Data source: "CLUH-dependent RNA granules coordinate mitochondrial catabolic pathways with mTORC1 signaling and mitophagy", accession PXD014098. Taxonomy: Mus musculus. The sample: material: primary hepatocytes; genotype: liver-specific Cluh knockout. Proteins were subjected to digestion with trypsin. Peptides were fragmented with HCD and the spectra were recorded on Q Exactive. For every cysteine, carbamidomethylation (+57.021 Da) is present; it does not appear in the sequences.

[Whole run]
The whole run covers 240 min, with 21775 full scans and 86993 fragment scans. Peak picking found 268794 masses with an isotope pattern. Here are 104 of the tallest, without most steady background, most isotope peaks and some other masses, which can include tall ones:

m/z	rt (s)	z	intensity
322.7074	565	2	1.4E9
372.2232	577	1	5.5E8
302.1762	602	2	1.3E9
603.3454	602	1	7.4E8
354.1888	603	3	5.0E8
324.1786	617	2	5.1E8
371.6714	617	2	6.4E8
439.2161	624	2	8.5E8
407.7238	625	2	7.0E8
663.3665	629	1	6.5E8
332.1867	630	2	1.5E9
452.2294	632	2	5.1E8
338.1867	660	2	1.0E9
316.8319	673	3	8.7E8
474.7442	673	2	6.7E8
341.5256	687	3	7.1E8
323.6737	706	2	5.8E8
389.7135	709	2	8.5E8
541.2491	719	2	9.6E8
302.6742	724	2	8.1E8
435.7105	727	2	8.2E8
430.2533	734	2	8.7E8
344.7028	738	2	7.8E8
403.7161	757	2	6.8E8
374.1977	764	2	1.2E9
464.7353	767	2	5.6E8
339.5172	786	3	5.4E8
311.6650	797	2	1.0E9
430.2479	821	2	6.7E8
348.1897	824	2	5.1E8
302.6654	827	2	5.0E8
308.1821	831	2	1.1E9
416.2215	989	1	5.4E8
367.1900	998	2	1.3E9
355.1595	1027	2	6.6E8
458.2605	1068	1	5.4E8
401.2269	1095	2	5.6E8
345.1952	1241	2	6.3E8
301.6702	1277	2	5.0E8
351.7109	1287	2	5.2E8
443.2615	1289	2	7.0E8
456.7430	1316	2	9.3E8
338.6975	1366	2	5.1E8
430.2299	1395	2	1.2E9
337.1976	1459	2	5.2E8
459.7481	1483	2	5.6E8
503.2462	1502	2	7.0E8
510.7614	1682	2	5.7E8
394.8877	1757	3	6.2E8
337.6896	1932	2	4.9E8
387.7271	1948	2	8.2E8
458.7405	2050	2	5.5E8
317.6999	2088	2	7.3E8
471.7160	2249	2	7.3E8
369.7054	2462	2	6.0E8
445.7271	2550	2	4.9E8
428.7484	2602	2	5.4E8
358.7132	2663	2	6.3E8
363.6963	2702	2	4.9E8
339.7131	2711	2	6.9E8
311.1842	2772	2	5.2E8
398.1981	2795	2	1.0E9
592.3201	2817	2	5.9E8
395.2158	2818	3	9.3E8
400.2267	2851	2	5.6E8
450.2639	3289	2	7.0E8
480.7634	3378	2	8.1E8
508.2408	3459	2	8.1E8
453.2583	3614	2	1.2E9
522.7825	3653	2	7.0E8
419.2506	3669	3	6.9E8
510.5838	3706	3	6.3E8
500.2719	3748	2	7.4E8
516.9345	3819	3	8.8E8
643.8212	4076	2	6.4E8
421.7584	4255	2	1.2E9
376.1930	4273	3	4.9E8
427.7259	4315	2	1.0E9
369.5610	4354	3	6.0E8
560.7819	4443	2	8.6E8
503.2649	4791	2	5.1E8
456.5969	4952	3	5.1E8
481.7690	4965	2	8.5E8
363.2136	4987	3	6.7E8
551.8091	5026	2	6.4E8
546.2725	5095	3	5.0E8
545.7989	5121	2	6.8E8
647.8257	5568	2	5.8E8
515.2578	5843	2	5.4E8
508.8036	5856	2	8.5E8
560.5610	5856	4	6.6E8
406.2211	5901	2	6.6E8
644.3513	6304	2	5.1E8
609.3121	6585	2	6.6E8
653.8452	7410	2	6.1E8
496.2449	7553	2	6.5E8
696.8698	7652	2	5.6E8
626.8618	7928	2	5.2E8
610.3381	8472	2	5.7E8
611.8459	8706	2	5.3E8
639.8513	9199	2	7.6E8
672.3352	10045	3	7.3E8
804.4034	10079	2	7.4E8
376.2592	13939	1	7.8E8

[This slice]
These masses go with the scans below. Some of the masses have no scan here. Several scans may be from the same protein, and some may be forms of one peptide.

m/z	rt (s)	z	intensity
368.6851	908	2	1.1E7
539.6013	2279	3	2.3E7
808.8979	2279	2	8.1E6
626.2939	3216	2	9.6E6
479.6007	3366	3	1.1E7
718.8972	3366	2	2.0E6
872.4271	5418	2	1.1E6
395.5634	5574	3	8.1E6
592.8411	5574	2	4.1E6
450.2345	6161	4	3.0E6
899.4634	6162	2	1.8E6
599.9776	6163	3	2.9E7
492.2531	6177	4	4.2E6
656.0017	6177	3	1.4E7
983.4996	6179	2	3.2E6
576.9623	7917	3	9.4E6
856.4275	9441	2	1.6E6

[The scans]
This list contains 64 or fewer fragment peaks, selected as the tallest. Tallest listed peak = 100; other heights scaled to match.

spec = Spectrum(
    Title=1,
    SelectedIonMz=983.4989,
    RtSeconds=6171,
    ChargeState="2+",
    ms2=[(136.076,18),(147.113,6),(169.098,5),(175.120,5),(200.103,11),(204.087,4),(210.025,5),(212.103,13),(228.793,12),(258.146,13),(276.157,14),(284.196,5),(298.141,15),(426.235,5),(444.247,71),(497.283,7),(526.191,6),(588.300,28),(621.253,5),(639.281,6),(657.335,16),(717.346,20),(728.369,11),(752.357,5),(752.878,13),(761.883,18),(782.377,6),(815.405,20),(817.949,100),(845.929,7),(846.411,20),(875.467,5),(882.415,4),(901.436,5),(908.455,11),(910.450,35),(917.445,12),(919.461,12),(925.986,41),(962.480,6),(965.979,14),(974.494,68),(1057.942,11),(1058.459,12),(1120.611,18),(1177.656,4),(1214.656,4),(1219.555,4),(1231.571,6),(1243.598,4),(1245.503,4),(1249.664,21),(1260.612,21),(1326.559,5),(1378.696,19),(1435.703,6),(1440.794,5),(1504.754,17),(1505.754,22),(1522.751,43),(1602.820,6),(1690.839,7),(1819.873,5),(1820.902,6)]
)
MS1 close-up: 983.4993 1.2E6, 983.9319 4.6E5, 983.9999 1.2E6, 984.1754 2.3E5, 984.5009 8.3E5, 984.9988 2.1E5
Rank 1: DTDGHLIRVIEEGSPAEK - 99%
Assigned peaks:
ion	m/z
y1	147.113
internal PA	169.098
y2-H2O	258.146
y2	276.157
internal PAE	298.141
y4-H2O	426.235
y4	444.247
b5	526.191
y6	588.300
b6-H2O	621.253
b6	639.281
y7	717.346
b7	752.357
b14-H2O(2+)	752.878
b14(2+)	761.883
y15(2+)	817.949
b16(2+)	845.929
y16(2+)	875.467
b17-H2O(2+)	901.436
b8	908.455
b17(2+)	910.450
y17(2+)	925.986
parent-H2O(2+)	974.494
b10	1120.611
y11	1214.656
b11	1249.664
b12	1378.696
b13	1435.703
y13	1440.794
b14-H2O	1504.754
b14-H2O+i	1505.754
b14	1522.751
b16	1690.839
b17	1819.873

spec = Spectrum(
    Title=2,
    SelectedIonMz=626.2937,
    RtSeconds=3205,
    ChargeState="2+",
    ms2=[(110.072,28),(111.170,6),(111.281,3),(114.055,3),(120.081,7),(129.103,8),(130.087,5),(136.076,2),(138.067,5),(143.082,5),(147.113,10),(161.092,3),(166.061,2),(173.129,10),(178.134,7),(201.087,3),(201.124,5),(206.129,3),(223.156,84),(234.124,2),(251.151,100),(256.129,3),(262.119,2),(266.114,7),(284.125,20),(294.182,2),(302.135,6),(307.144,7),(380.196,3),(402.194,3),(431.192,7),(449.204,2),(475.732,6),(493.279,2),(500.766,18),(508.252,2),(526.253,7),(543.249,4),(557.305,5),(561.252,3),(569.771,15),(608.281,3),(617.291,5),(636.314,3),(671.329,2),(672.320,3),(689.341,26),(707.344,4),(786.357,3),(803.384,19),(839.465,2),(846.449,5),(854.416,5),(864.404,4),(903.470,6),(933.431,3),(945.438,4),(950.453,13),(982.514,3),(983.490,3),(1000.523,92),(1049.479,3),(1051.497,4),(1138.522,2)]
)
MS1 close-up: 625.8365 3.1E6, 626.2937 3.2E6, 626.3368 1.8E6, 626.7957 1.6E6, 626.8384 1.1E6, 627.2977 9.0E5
Rank 1: [+42.0106]-ASTFNPRECK - 99%
Assigned peaks:
ion	m/z
b1	114.055
Imm-F	120.081
y1-H2O	129.103
y1-NH3	130.087
y1	147.113
b2	201.087
b3-H2O	284.125
b3	302.135
y2	307.144
y6(2+)	402.194
b4-H2O	431.192
b4	449.204
y7(2+)	475.732
y8(2+)	526.253
y9-NH3(2+)	561.252
y9(2+)	569.771
parent-H2O(2+)	617.291
y5-H2O	671.329
y5-NH3	672.320
y5	689.341
y6-NH3	786.357
y6	803.384
y7-NH3	933.431
b8	945.438
y7	950.453
y8	1051.497
y9	1138.522
Probably co-isolated: HLPGPQQQAFK, 2+, precursor 625.84. Ions: b2 251.151, y2 294.182, y4 493.279, y7 846.449, y8 903.470, y9 1000.523

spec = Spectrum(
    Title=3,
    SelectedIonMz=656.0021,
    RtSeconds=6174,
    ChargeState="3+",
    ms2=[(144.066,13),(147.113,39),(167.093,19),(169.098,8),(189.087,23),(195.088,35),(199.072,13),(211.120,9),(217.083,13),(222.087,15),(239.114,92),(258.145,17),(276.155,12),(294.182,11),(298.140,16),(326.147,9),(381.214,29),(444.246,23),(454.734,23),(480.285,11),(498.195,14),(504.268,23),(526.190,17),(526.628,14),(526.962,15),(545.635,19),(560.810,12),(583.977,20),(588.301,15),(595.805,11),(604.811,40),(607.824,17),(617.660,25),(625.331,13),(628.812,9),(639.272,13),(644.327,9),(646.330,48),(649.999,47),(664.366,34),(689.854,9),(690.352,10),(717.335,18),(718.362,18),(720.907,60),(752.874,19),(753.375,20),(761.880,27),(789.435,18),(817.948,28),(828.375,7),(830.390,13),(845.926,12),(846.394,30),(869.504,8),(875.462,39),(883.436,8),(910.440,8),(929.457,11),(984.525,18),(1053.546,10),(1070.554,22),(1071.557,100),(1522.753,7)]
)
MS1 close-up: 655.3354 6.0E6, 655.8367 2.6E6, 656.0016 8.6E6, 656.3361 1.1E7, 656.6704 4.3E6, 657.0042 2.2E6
The same neutral mass as scan 1, in a different charge state and at about the same time. The peaks in common include scan 1's b16(2+), b17(2+), y1, y2, y4, y6, y15(2+) and y16(2+).
Rank 1: DTDGHLIRVIEEGSPAEK - 99%
Assigned peaks:
ion	m/z
y1	147.113
internal GH-CO	167.093
internal PA	169.098
a2	189.087
internal GH	195.088
b2-H2O	199.072
b2	217.083
y2-H2O	258.145
y2	276.155
internal PAE	298.140
y4	444.246
b8(2+)	454.734
a5	498.195
b9(2+)	504.268
b5	526.190
y15(3+)	545.635
b10(2+)	560.810
y16(3+)	583.977
y6	588.301
y11(2+)	607.824
y17(3+)	617.660
b11(2+)	625.331
b6	639.272
parent-H2O(3+)	649.999
y12(2+)	664.366
b12(2+)	689.854
b12(2+)+i	690.352
b13(2+)	718.362
y13(2+)	720.907
b14-H2O(2+)	752.874
b14-H2O(2+)+i	753.375
b14(2+)	761.880
y14(2+)	789.435
y15(2+)	817.948
y8-H2O	828.375
b16(2+)	845.926
y8	846.394
y16(2+)	875.462
b17(2+)	910.440
b14	1522.753
Probably co-isolated: THSDQFLVSFK, 2+, precursor 654.83. Ions: b2 239.114, y2 294.182, b3 326.147, y3 381.214, y4 480.285, y9 1070.554

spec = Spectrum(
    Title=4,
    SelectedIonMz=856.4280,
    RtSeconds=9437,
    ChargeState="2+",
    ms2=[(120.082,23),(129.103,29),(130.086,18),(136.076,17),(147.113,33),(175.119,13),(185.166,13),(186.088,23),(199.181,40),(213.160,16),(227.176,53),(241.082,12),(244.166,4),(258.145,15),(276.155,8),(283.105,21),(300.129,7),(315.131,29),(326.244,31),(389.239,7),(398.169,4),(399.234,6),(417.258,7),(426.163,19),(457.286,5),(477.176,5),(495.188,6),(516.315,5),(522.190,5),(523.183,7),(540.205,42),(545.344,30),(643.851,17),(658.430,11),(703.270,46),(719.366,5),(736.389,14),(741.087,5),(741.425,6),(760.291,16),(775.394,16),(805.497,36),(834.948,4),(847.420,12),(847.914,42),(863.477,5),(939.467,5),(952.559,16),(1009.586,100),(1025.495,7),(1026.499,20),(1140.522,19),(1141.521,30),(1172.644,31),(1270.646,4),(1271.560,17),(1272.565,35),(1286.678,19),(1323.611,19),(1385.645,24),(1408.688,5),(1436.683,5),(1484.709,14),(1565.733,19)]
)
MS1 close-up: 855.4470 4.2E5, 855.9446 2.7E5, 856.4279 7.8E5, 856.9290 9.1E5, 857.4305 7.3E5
Rank 1: [-17.0265]-QEGQNYGFFLRIEK - 99%
Assigned peaks:
ion	m/z
Imm-F	120.082
y1-H2O	129.103
y1-NH3	130.086
Imm-Y	136.076
y1	147.113
internal GQ	186.088
b2	241.082
y2-H2O	258.145
y2	276.155
internal GQN	300.129
internal EGQ	315.131
y3	389.239
a4	398.169
internal RIE	399.234
b4	426.163
b5-H2O	522.190
b5-NH3	523.183
b5	540.205
y4	545.344
y10(2+)	643.851
y5	658.430
b6	703.270
y12(2+)	736.389
b7	760.291
y6	805.497
parent-H2O(2+)	847.420
parent-NH3(2+)	847.914
y7	952.559
y8	1009.586
y9	1172.644
y10	1286.678
b11	1323.611
b12	1436.683
b13	1565.733
Probably co-isolated: IIVIMDSYGSDLVER, 2+, precursor 855.45. Ions: y1 175.119, b2 227.176, b3 326.244, y4 516.315, y7 775.394, y9 1025.495, y10 1140.522, y11 1271.560

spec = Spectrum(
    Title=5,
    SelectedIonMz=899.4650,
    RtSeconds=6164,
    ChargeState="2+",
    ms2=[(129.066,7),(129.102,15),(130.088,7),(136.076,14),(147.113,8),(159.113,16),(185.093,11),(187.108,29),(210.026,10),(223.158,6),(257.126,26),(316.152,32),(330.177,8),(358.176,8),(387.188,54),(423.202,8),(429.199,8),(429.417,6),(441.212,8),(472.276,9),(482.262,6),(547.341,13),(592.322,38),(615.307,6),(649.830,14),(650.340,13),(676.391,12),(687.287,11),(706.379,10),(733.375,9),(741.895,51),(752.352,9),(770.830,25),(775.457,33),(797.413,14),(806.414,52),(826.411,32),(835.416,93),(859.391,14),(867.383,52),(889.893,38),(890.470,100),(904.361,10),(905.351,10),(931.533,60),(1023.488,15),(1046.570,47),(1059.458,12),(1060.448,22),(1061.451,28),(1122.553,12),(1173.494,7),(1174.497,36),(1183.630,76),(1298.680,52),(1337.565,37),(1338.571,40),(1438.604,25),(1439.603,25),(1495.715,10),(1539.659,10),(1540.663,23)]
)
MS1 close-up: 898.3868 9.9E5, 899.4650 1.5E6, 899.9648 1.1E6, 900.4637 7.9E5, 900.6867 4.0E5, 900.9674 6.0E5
Rank 1: SVEALDHDGVVEMIRK - 99%
Assigned peaks:
ion	m/z
y1-H2O	129.102
y1-NH3	130.088
y1	147.113
a2	159.113
b2	187.108
b3	316.152
b4	387.188
internal EALD	429.199
b5-H2O	482.262
y4	547.341
y10(2+)	592.322
b6	615.307
y11(2+)	649.830
y5	676.391
y12(2+)	706.379
y13-NH3(2+)	733.375
y13(2+)	741.895
b7	752.352
y6	775.457
y14-H2O(2+)	797.413
y14(2+)	806.414
b15(2+)	826.411
b8	867.383
parent-H2O(2+)	890.470
y8	931.533
b10	1023.488
y9	1046.570
b11	1122.553
y10	1183.630
b14	1495.715

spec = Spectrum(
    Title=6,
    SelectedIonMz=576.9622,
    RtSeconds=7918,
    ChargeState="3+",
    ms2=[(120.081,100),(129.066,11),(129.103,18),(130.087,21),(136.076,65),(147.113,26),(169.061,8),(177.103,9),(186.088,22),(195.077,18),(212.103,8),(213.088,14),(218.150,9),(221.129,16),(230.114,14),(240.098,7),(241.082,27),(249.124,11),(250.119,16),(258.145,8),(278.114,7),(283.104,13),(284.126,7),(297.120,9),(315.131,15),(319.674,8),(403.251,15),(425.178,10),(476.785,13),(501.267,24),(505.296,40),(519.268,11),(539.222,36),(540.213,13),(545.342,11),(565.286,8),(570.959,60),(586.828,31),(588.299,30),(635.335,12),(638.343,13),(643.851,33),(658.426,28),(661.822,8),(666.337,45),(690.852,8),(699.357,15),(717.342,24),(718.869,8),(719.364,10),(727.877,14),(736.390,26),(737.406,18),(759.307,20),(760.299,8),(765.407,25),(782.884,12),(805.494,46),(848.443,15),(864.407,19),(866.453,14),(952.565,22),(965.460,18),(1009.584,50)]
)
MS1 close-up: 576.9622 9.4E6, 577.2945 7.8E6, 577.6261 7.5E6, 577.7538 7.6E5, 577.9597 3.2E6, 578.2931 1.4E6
Relative to scan 4, this peptide measures about 17.02 Da heavier. Recurring here: that scan's y1, y4, y5, y6, y7, y8, y10(2+) and y12(2+).
Rank 1: QEGQNYGFFLRIEK - 99%
Assigned peaks:
ion	m/z
Imm-F	120.081
y1-H2O	129.103
y1-NH3	130.087
Imm-Y	136.076
y1	147.113
internal GQ	186.088
a2	230.114
b2-H2O	240.098
b2-NH3	241.082
internal NY-CO	250.119
y2-H2O	258.145
internal NY	278.114
b3-H2O	297.120
b3	315.131
y6(2+)	403.251
b4-H2O	425.178
y7(2+)	476.785
y8(2+)	505.296
b5-H2O	539.222
y4	545.342
parent-H2O(3+)	570.959
y9(2+)	586.828
y10-NH3(2+)	635.335
y10(2+)	643.851
y5	658.426
b11-H2O(2+)	661.822
y12-NH3(2+)	727.877
y12(2+)	736.390
b7-H2O	759.307
b13-H2O(2+)	782.884
y6	805.494
y7	952.565
y8	1009.584
Probably co-isolated: SRGFAFVTFESPADAK, 3+, precursor 577.29. Ions: y2 218.150, y5 501.267, b5 519.268, y6 588.299, b6 666.337, y7 717.342, b7 765.407, y8 864.407, b8 866.453, y9 965.460

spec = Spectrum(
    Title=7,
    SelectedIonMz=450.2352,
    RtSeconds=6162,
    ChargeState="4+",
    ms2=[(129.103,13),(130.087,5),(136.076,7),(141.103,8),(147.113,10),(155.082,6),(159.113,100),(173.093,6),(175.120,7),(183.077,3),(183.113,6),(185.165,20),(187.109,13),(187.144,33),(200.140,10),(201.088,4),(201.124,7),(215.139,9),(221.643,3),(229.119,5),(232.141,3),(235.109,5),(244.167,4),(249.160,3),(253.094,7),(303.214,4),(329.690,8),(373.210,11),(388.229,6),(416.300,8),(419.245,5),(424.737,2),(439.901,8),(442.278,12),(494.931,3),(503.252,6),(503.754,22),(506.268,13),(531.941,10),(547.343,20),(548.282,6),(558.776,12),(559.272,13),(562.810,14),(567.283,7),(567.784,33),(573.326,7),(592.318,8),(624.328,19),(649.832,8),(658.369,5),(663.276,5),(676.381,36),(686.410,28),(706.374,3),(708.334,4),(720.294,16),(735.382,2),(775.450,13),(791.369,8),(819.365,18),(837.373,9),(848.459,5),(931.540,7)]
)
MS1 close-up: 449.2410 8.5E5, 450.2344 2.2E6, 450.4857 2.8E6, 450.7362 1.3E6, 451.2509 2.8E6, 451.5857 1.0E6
Same neutral mass as scan 5, in a different charge state and at about the same time. Shared peaks include scan 5's y1, y4, y5, y6, y8, y10(2+), y11(2+) and y12(2+).
Rank 1: SVEALDHDGVVEMIRK - 99%
Assigned peaks:
ion	m/z
y1-H2O	129.103
y1-NH3	130.087
y1	147.113
a2	159.113
b2	187.109
y3-NH3(2+)	200.140
y2	303.214
y5-H2O(2+)	329.690
y6(2+)	388.229
y3	416.300
y13(3+)	494.931
y4	547.343
y10(2+)	592.318
y11(2+)	649.832
y5-H2O	658.369
y5	676.381
y12(2+)	706.374
y6	775.450
y8	931.540

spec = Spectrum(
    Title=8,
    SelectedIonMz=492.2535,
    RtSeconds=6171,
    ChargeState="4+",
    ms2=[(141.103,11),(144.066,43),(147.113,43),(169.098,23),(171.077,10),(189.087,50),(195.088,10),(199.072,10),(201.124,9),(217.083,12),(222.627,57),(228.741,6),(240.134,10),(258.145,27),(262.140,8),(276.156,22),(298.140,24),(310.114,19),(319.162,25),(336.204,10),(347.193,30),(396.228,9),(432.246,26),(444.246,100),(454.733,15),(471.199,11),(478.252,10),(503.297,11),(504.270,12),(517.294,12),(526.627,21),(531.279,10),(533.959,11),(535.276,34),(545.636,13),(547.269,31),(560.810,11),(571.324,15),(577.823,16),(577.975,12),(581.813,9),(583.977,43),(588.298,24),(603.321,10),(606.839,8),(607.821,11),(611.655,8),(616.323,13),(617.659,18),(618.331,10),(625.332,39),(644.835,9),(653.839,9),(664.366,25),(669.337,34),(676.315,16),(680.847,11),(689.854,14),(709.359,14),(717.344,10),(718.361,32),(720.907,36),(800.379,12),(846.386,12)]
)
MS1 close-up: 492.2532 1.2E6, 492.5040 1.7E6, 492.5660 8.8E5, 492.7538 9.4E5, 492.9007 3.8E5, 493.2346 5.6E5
The same neutral mass as scan 3, at another charge and at about the same time. The peaks in common include scan 3's y6, y8, y11(2+), y12(2+), y13(2+), y15(3+), y16(3+) and y17(3+).
Rank 1: DTDGHLIRVIEEGSPAEK - 99%
Assigned peaks:
ion	m/z
internal PA-CO	141.103
y1	147.113
internal PA	169.098
a2	189.087
internal GH	195.088
b2-H2O	199.072
b2	217.083
y4(2+)	222.627
y2-H2O	258.145
y2	276.156
internal PAE	298.140
internal DGH	310.114
y3	347.193
y4	444.246
b8(2+)	454.733
b9(2+)	504.270
y14(3+)	526.627
y5	531.279
y15(3+)	545.636
b10(2+)	560.810
y16(3+)	583.977
y6	588.298
y11(2+)	607.821
b11-H2O(2+)	616.323
y17(3+)	617.659
b11(2+)	625.332
y12(2+)	664.366
b12-H2O(2+)	680.847
b12(2+)	689.854
b13-H2O(2+)	709.359
y7	717.344
b13(2+)	718.361
y13(2+)	720.907
y8	846.386
Probably co-isolated: VVHAFDMEDLGDK, 3+, precursor 492.57. Ions: y2 262.140, y3 319.162, b3 336.204, y4 432.246, y5 547.269, b6 669.337, y6 676.315, b7 800.379

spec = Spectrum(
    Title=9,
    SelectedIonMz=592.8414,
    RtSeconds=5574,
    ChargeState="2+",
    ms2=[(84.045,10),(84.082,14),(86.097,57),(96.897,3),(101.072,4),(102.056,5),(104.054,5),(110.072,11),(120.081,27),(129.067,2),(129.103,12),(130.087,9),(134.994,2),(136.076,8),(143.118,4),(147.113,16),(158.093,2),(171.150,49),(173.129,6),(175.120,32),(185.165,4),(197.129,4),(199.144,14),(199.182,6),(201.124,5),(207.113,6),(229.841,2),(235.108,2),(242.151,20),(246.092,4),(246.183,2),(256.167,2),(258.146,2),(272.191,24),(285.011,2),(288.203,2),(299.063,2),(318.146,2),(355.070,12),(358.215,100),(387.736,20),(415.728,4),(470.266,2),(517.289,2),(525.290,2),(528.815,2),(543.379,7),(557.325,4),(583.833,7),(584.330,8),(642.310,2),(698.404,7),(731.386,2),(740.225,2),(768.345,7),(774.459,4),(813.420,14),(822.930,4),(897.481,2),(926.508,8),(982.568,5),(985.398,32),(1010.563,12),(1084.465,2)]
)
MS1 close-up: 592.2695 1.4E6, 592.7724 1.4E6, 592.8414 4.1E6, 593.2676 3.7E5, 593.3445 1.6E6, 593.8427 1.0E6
Rank 1: AGLLDGDRVLR - 99%
Assigned peaks:
ion	m/z
Imm-L/I	86.097
a2	101.072
b2	129.067
y1-NH3	158.093
y1	175.120
b3	242.151
y2	288.203
y6(2+)	358.215
y7(2+)	415.728
b5	470.266
y9(2+)	528.815
y4	543.379
y10(2+)	557.325
parent-H2O(2+)	583.833
parent-NH3(2+)	584.330
b7	642.310
y6-NH3	698.404
y7-NH3	813.420
b9	897.481
y8-NH3	926.508
a10	982.568
b10	1010.563

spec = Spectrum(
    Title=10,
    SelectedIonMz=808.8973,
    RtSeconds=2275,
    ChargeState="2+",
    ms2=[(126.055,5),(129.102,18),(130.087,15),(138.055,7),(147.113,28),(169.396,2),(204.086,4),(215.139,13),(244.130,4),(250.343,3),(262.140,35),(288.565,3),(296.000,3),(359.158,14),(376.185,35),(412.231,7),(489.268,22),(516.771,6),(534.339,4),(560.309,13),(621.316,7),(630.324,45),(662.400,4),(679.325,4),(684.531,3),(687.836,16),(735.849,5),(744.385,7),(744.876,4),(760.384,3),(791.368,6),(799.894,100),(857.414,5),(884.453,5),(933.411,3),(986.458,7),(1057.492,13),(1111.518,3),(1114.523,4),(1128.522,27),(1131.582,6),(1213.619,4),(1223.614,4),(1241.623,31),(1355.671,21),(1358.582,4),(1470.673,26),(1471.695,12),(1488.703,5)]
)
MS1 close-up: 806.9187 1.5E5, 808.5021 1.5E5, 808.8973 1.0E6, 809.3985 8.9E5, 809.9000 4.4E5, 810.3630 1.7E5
Rank 1: ELDQSQREAALNDK - 99%
Assigned peaks:
ion	m/z
y1-H2O	129.102
y1-NH3	130.087
y1	147.113
a2	215.139
y2-H2O	244.130
y2	262.140
y3-NH3	359.158
y3	376.185
y4	489.268
y5	560.309
b11(2+)	621.316
y11(2+)	630.324
y12-NH3(2+)	679.325
y12(2+)	687.836
b13(2+)	735.849
y13(2+)	744.385
y7	760.384
parent-H2O(2+)	799.894
b7	857.414
b8	986.458
b9	1057.492
b10-NH3	1111.518
b10	1128.522
y10	1131.582
a11	1213.619
b11-H2O	1223.614
b11	1241.623
b12	1355.671
b13	1470.673

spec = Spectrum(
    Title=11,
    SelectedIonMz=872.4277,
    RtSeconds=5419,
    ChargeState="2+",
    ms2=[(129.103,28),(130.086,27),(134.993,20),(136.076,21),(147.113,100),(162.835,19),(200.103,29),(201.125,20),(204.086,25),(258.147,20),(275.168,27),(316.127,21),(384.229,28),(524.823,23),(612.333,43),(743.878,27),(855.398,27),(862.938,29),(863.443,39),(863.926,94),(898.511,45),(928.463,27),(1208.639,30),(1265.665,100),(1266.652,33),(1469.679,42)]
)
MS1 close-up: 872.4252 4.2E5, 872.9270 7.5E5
Rank 1: GSNGYGFYLRAGPEQK - 90%
Assigned peaks:
ion	m/z
y1-H2O	129.103
y1-NH3	130.086
Imm-Y	136.076
y1	147.113
y2-NH3	258.147
y2	275.168
b4	316.127
y8	898.511
y10	1208.639
y11	1265.665
b14	1469.679

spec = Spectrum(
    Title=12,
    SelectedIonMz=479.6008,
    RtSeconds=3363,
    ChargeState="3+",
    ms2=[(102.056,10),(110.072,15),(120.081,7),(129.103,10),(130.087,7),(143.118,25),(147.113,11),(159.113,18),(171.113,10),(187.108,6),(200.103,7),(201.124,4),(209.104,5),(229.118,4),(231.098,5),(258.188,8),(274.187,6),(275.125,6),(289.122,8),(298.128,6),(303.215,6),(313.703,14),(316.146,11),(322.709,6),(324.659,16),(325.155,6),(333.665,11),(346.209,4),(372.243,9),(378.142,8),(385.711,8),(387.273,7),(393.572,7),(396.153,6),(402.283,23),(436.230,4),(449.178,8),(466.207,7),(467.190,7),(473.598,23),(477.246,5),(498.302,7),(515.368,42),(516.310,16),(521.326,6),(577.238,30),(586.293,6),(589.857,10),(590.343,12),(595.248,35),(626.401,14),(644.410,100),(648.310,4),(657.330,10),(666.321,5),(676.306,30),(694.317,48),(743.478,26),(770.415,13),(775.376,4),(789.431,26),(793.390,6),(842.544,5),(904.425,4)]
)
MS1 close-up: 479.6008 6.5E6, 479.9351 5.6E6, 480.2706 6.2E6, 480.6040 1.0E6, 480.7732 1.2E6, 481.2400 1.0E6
Rank 1: EEHAQVVELVRK - 99%
Assigned peaks:
ion	m/z
a1	102.056
Imm-H	110.072
y1-H2O	129.103
y1-NH3	130.087
y1	147.113
internal AQ	200.103
internal VE-CO	201.124
internal HA	209.104
internal VE	229.118
a2	231.098
y4(2+)	258.188
b5-H2O(2+)	289.122
b5(2+)	298.128
y2	303.215
y5-H2O(2+)	313.703
y5(2+)	322.709
y6(2+)	372.243
b3-H2O	378.142
y10(3+)	393.572
b3	396.153
y3	402.283
internal HAQV	436.230
b4-H2O	449.178
internal EHAQ	466.207
b4	467.190
parent-H2O(3+)	473.598
internal ELVR	498.302
y4	515.368
y9(2+)	521.326
b5-H2O	577.238
y10(2+)	589.857
b5	595.248
y5-H2O	626.401
y5	644.410
a6	666.321
b6-H2O	676.306
b6	694.317
y6	743.478
b7-H2O	775.376
b7	793.390
y7	842.544
b8-H2O	904.425

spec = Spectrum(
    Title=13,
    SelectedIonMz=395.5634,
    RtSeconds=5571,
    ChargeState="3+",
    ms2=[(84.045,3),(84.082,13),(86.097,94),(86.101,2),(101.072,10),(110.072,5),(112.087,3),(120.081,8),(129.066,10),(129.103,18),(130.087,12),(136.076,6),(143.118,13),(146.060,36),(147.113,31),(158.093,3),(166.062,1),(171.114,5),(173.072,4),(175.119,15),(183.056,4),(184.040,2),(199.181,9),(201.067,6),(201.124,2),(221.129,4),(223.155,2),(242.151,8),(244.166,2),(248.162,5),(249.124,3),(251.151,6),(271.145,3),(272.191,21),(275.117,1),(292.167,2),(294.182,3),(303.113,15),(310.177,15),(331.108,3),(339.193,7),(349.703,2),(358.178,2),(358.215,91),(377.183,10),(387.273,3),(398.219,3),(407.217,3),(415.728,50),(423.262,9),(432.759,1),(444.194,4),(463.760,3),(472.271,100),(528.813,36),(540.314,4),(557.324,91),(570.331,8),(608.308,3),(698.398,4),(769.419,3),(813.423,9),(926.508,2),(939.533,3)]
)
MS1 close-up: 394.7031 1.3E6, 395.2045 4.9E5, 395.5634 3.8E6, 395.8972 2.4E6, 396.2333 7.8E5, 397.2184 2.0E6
Same neutral mass as scan 9, at another charge and at about the same time. Shared peaks include scan 9's b2, b3, y1, y6(2+), y7(2+), y9(2+) and y10(2+).
Rank 1: AGLLDGDRVLR - 99%
Assigned peaks:
ion	m/z
Imm-L/I	86.097
a2	101.072
Imm-R-NH3	112.087
b2	129.066
internal GL-CO	143.118
y1-NH3	158.093
internal GL	171.114
y1	175.119
b3	242.151
y4(2+)	272.191
y6-NH3(2+)	349.703
y6(2+)	358.215
y3	387.273
y7-NH3(2+)	407.217
y7(2+)	415.728
y8-NH3(2+)	463.760
y8(2+)	472.271
y9(2+)	528.813
y10(2+)	557.324
y6-NH3	698.398
y7-NH3	813.423
y8-NH3	926.508

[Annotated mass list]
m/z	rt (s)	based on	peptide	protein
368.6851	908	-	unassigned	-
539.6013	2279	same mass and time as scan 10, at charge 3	ELDQSQREAALNDK	Pdzk1
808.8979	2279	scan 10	ELDQSQREAALNDK	Pdzk1
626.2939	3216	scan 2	[+42.0106]-ASTFNPRECK	Pdzk1
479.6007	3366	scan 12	EEHAQVVELVRK	Pdzk1
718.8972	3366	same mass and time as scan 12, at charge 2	EEHAQVVELVRK	Pdzk1
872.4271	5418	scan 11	GSNGYGFYLRAGPEQK	Pdzk1
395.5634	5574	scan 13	AGLLDGDRVLR	Pdzk1
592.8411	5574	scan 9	AGLLDGDRVLR	Pdzk1
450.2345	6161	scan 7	SVEALDHDGVVEMIRK	Pdzk1
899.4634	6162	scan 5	SVEALDHDGVVEMIRK	Pdzk1
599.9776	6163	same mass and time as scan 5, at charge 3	SVEALDHDGVVEMIRK	Pdzk1
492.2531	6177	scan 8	DTDGHLIRVIEEGSPAEK	Pdzk1
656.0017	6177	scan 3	DTDGHLIRVIEEGSPAEK	Pdzk1
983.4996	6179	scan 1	DTDGHLIRVIEEGSPAEK	Pdzk1
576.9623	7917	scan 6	QEGQNYGFFLRIEK	Pdzk1
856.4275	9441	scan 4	[-17.0265]-QEGQNYGFFLRIEK	Pdzk1

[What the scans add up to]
- Scans 1, 2, 3, 4, 5, 6, 7, 8, 9, 10, 11, 12 and 13: 8 peptides of Na(+)/H(+) exchange regulatory cofactor NHE-RF3 (Pdzk1, Q9JIL4). These scans cover residues 2-11, 15-57, 66-77, 104-117, 249-264 and 295-310 of its 519 residues.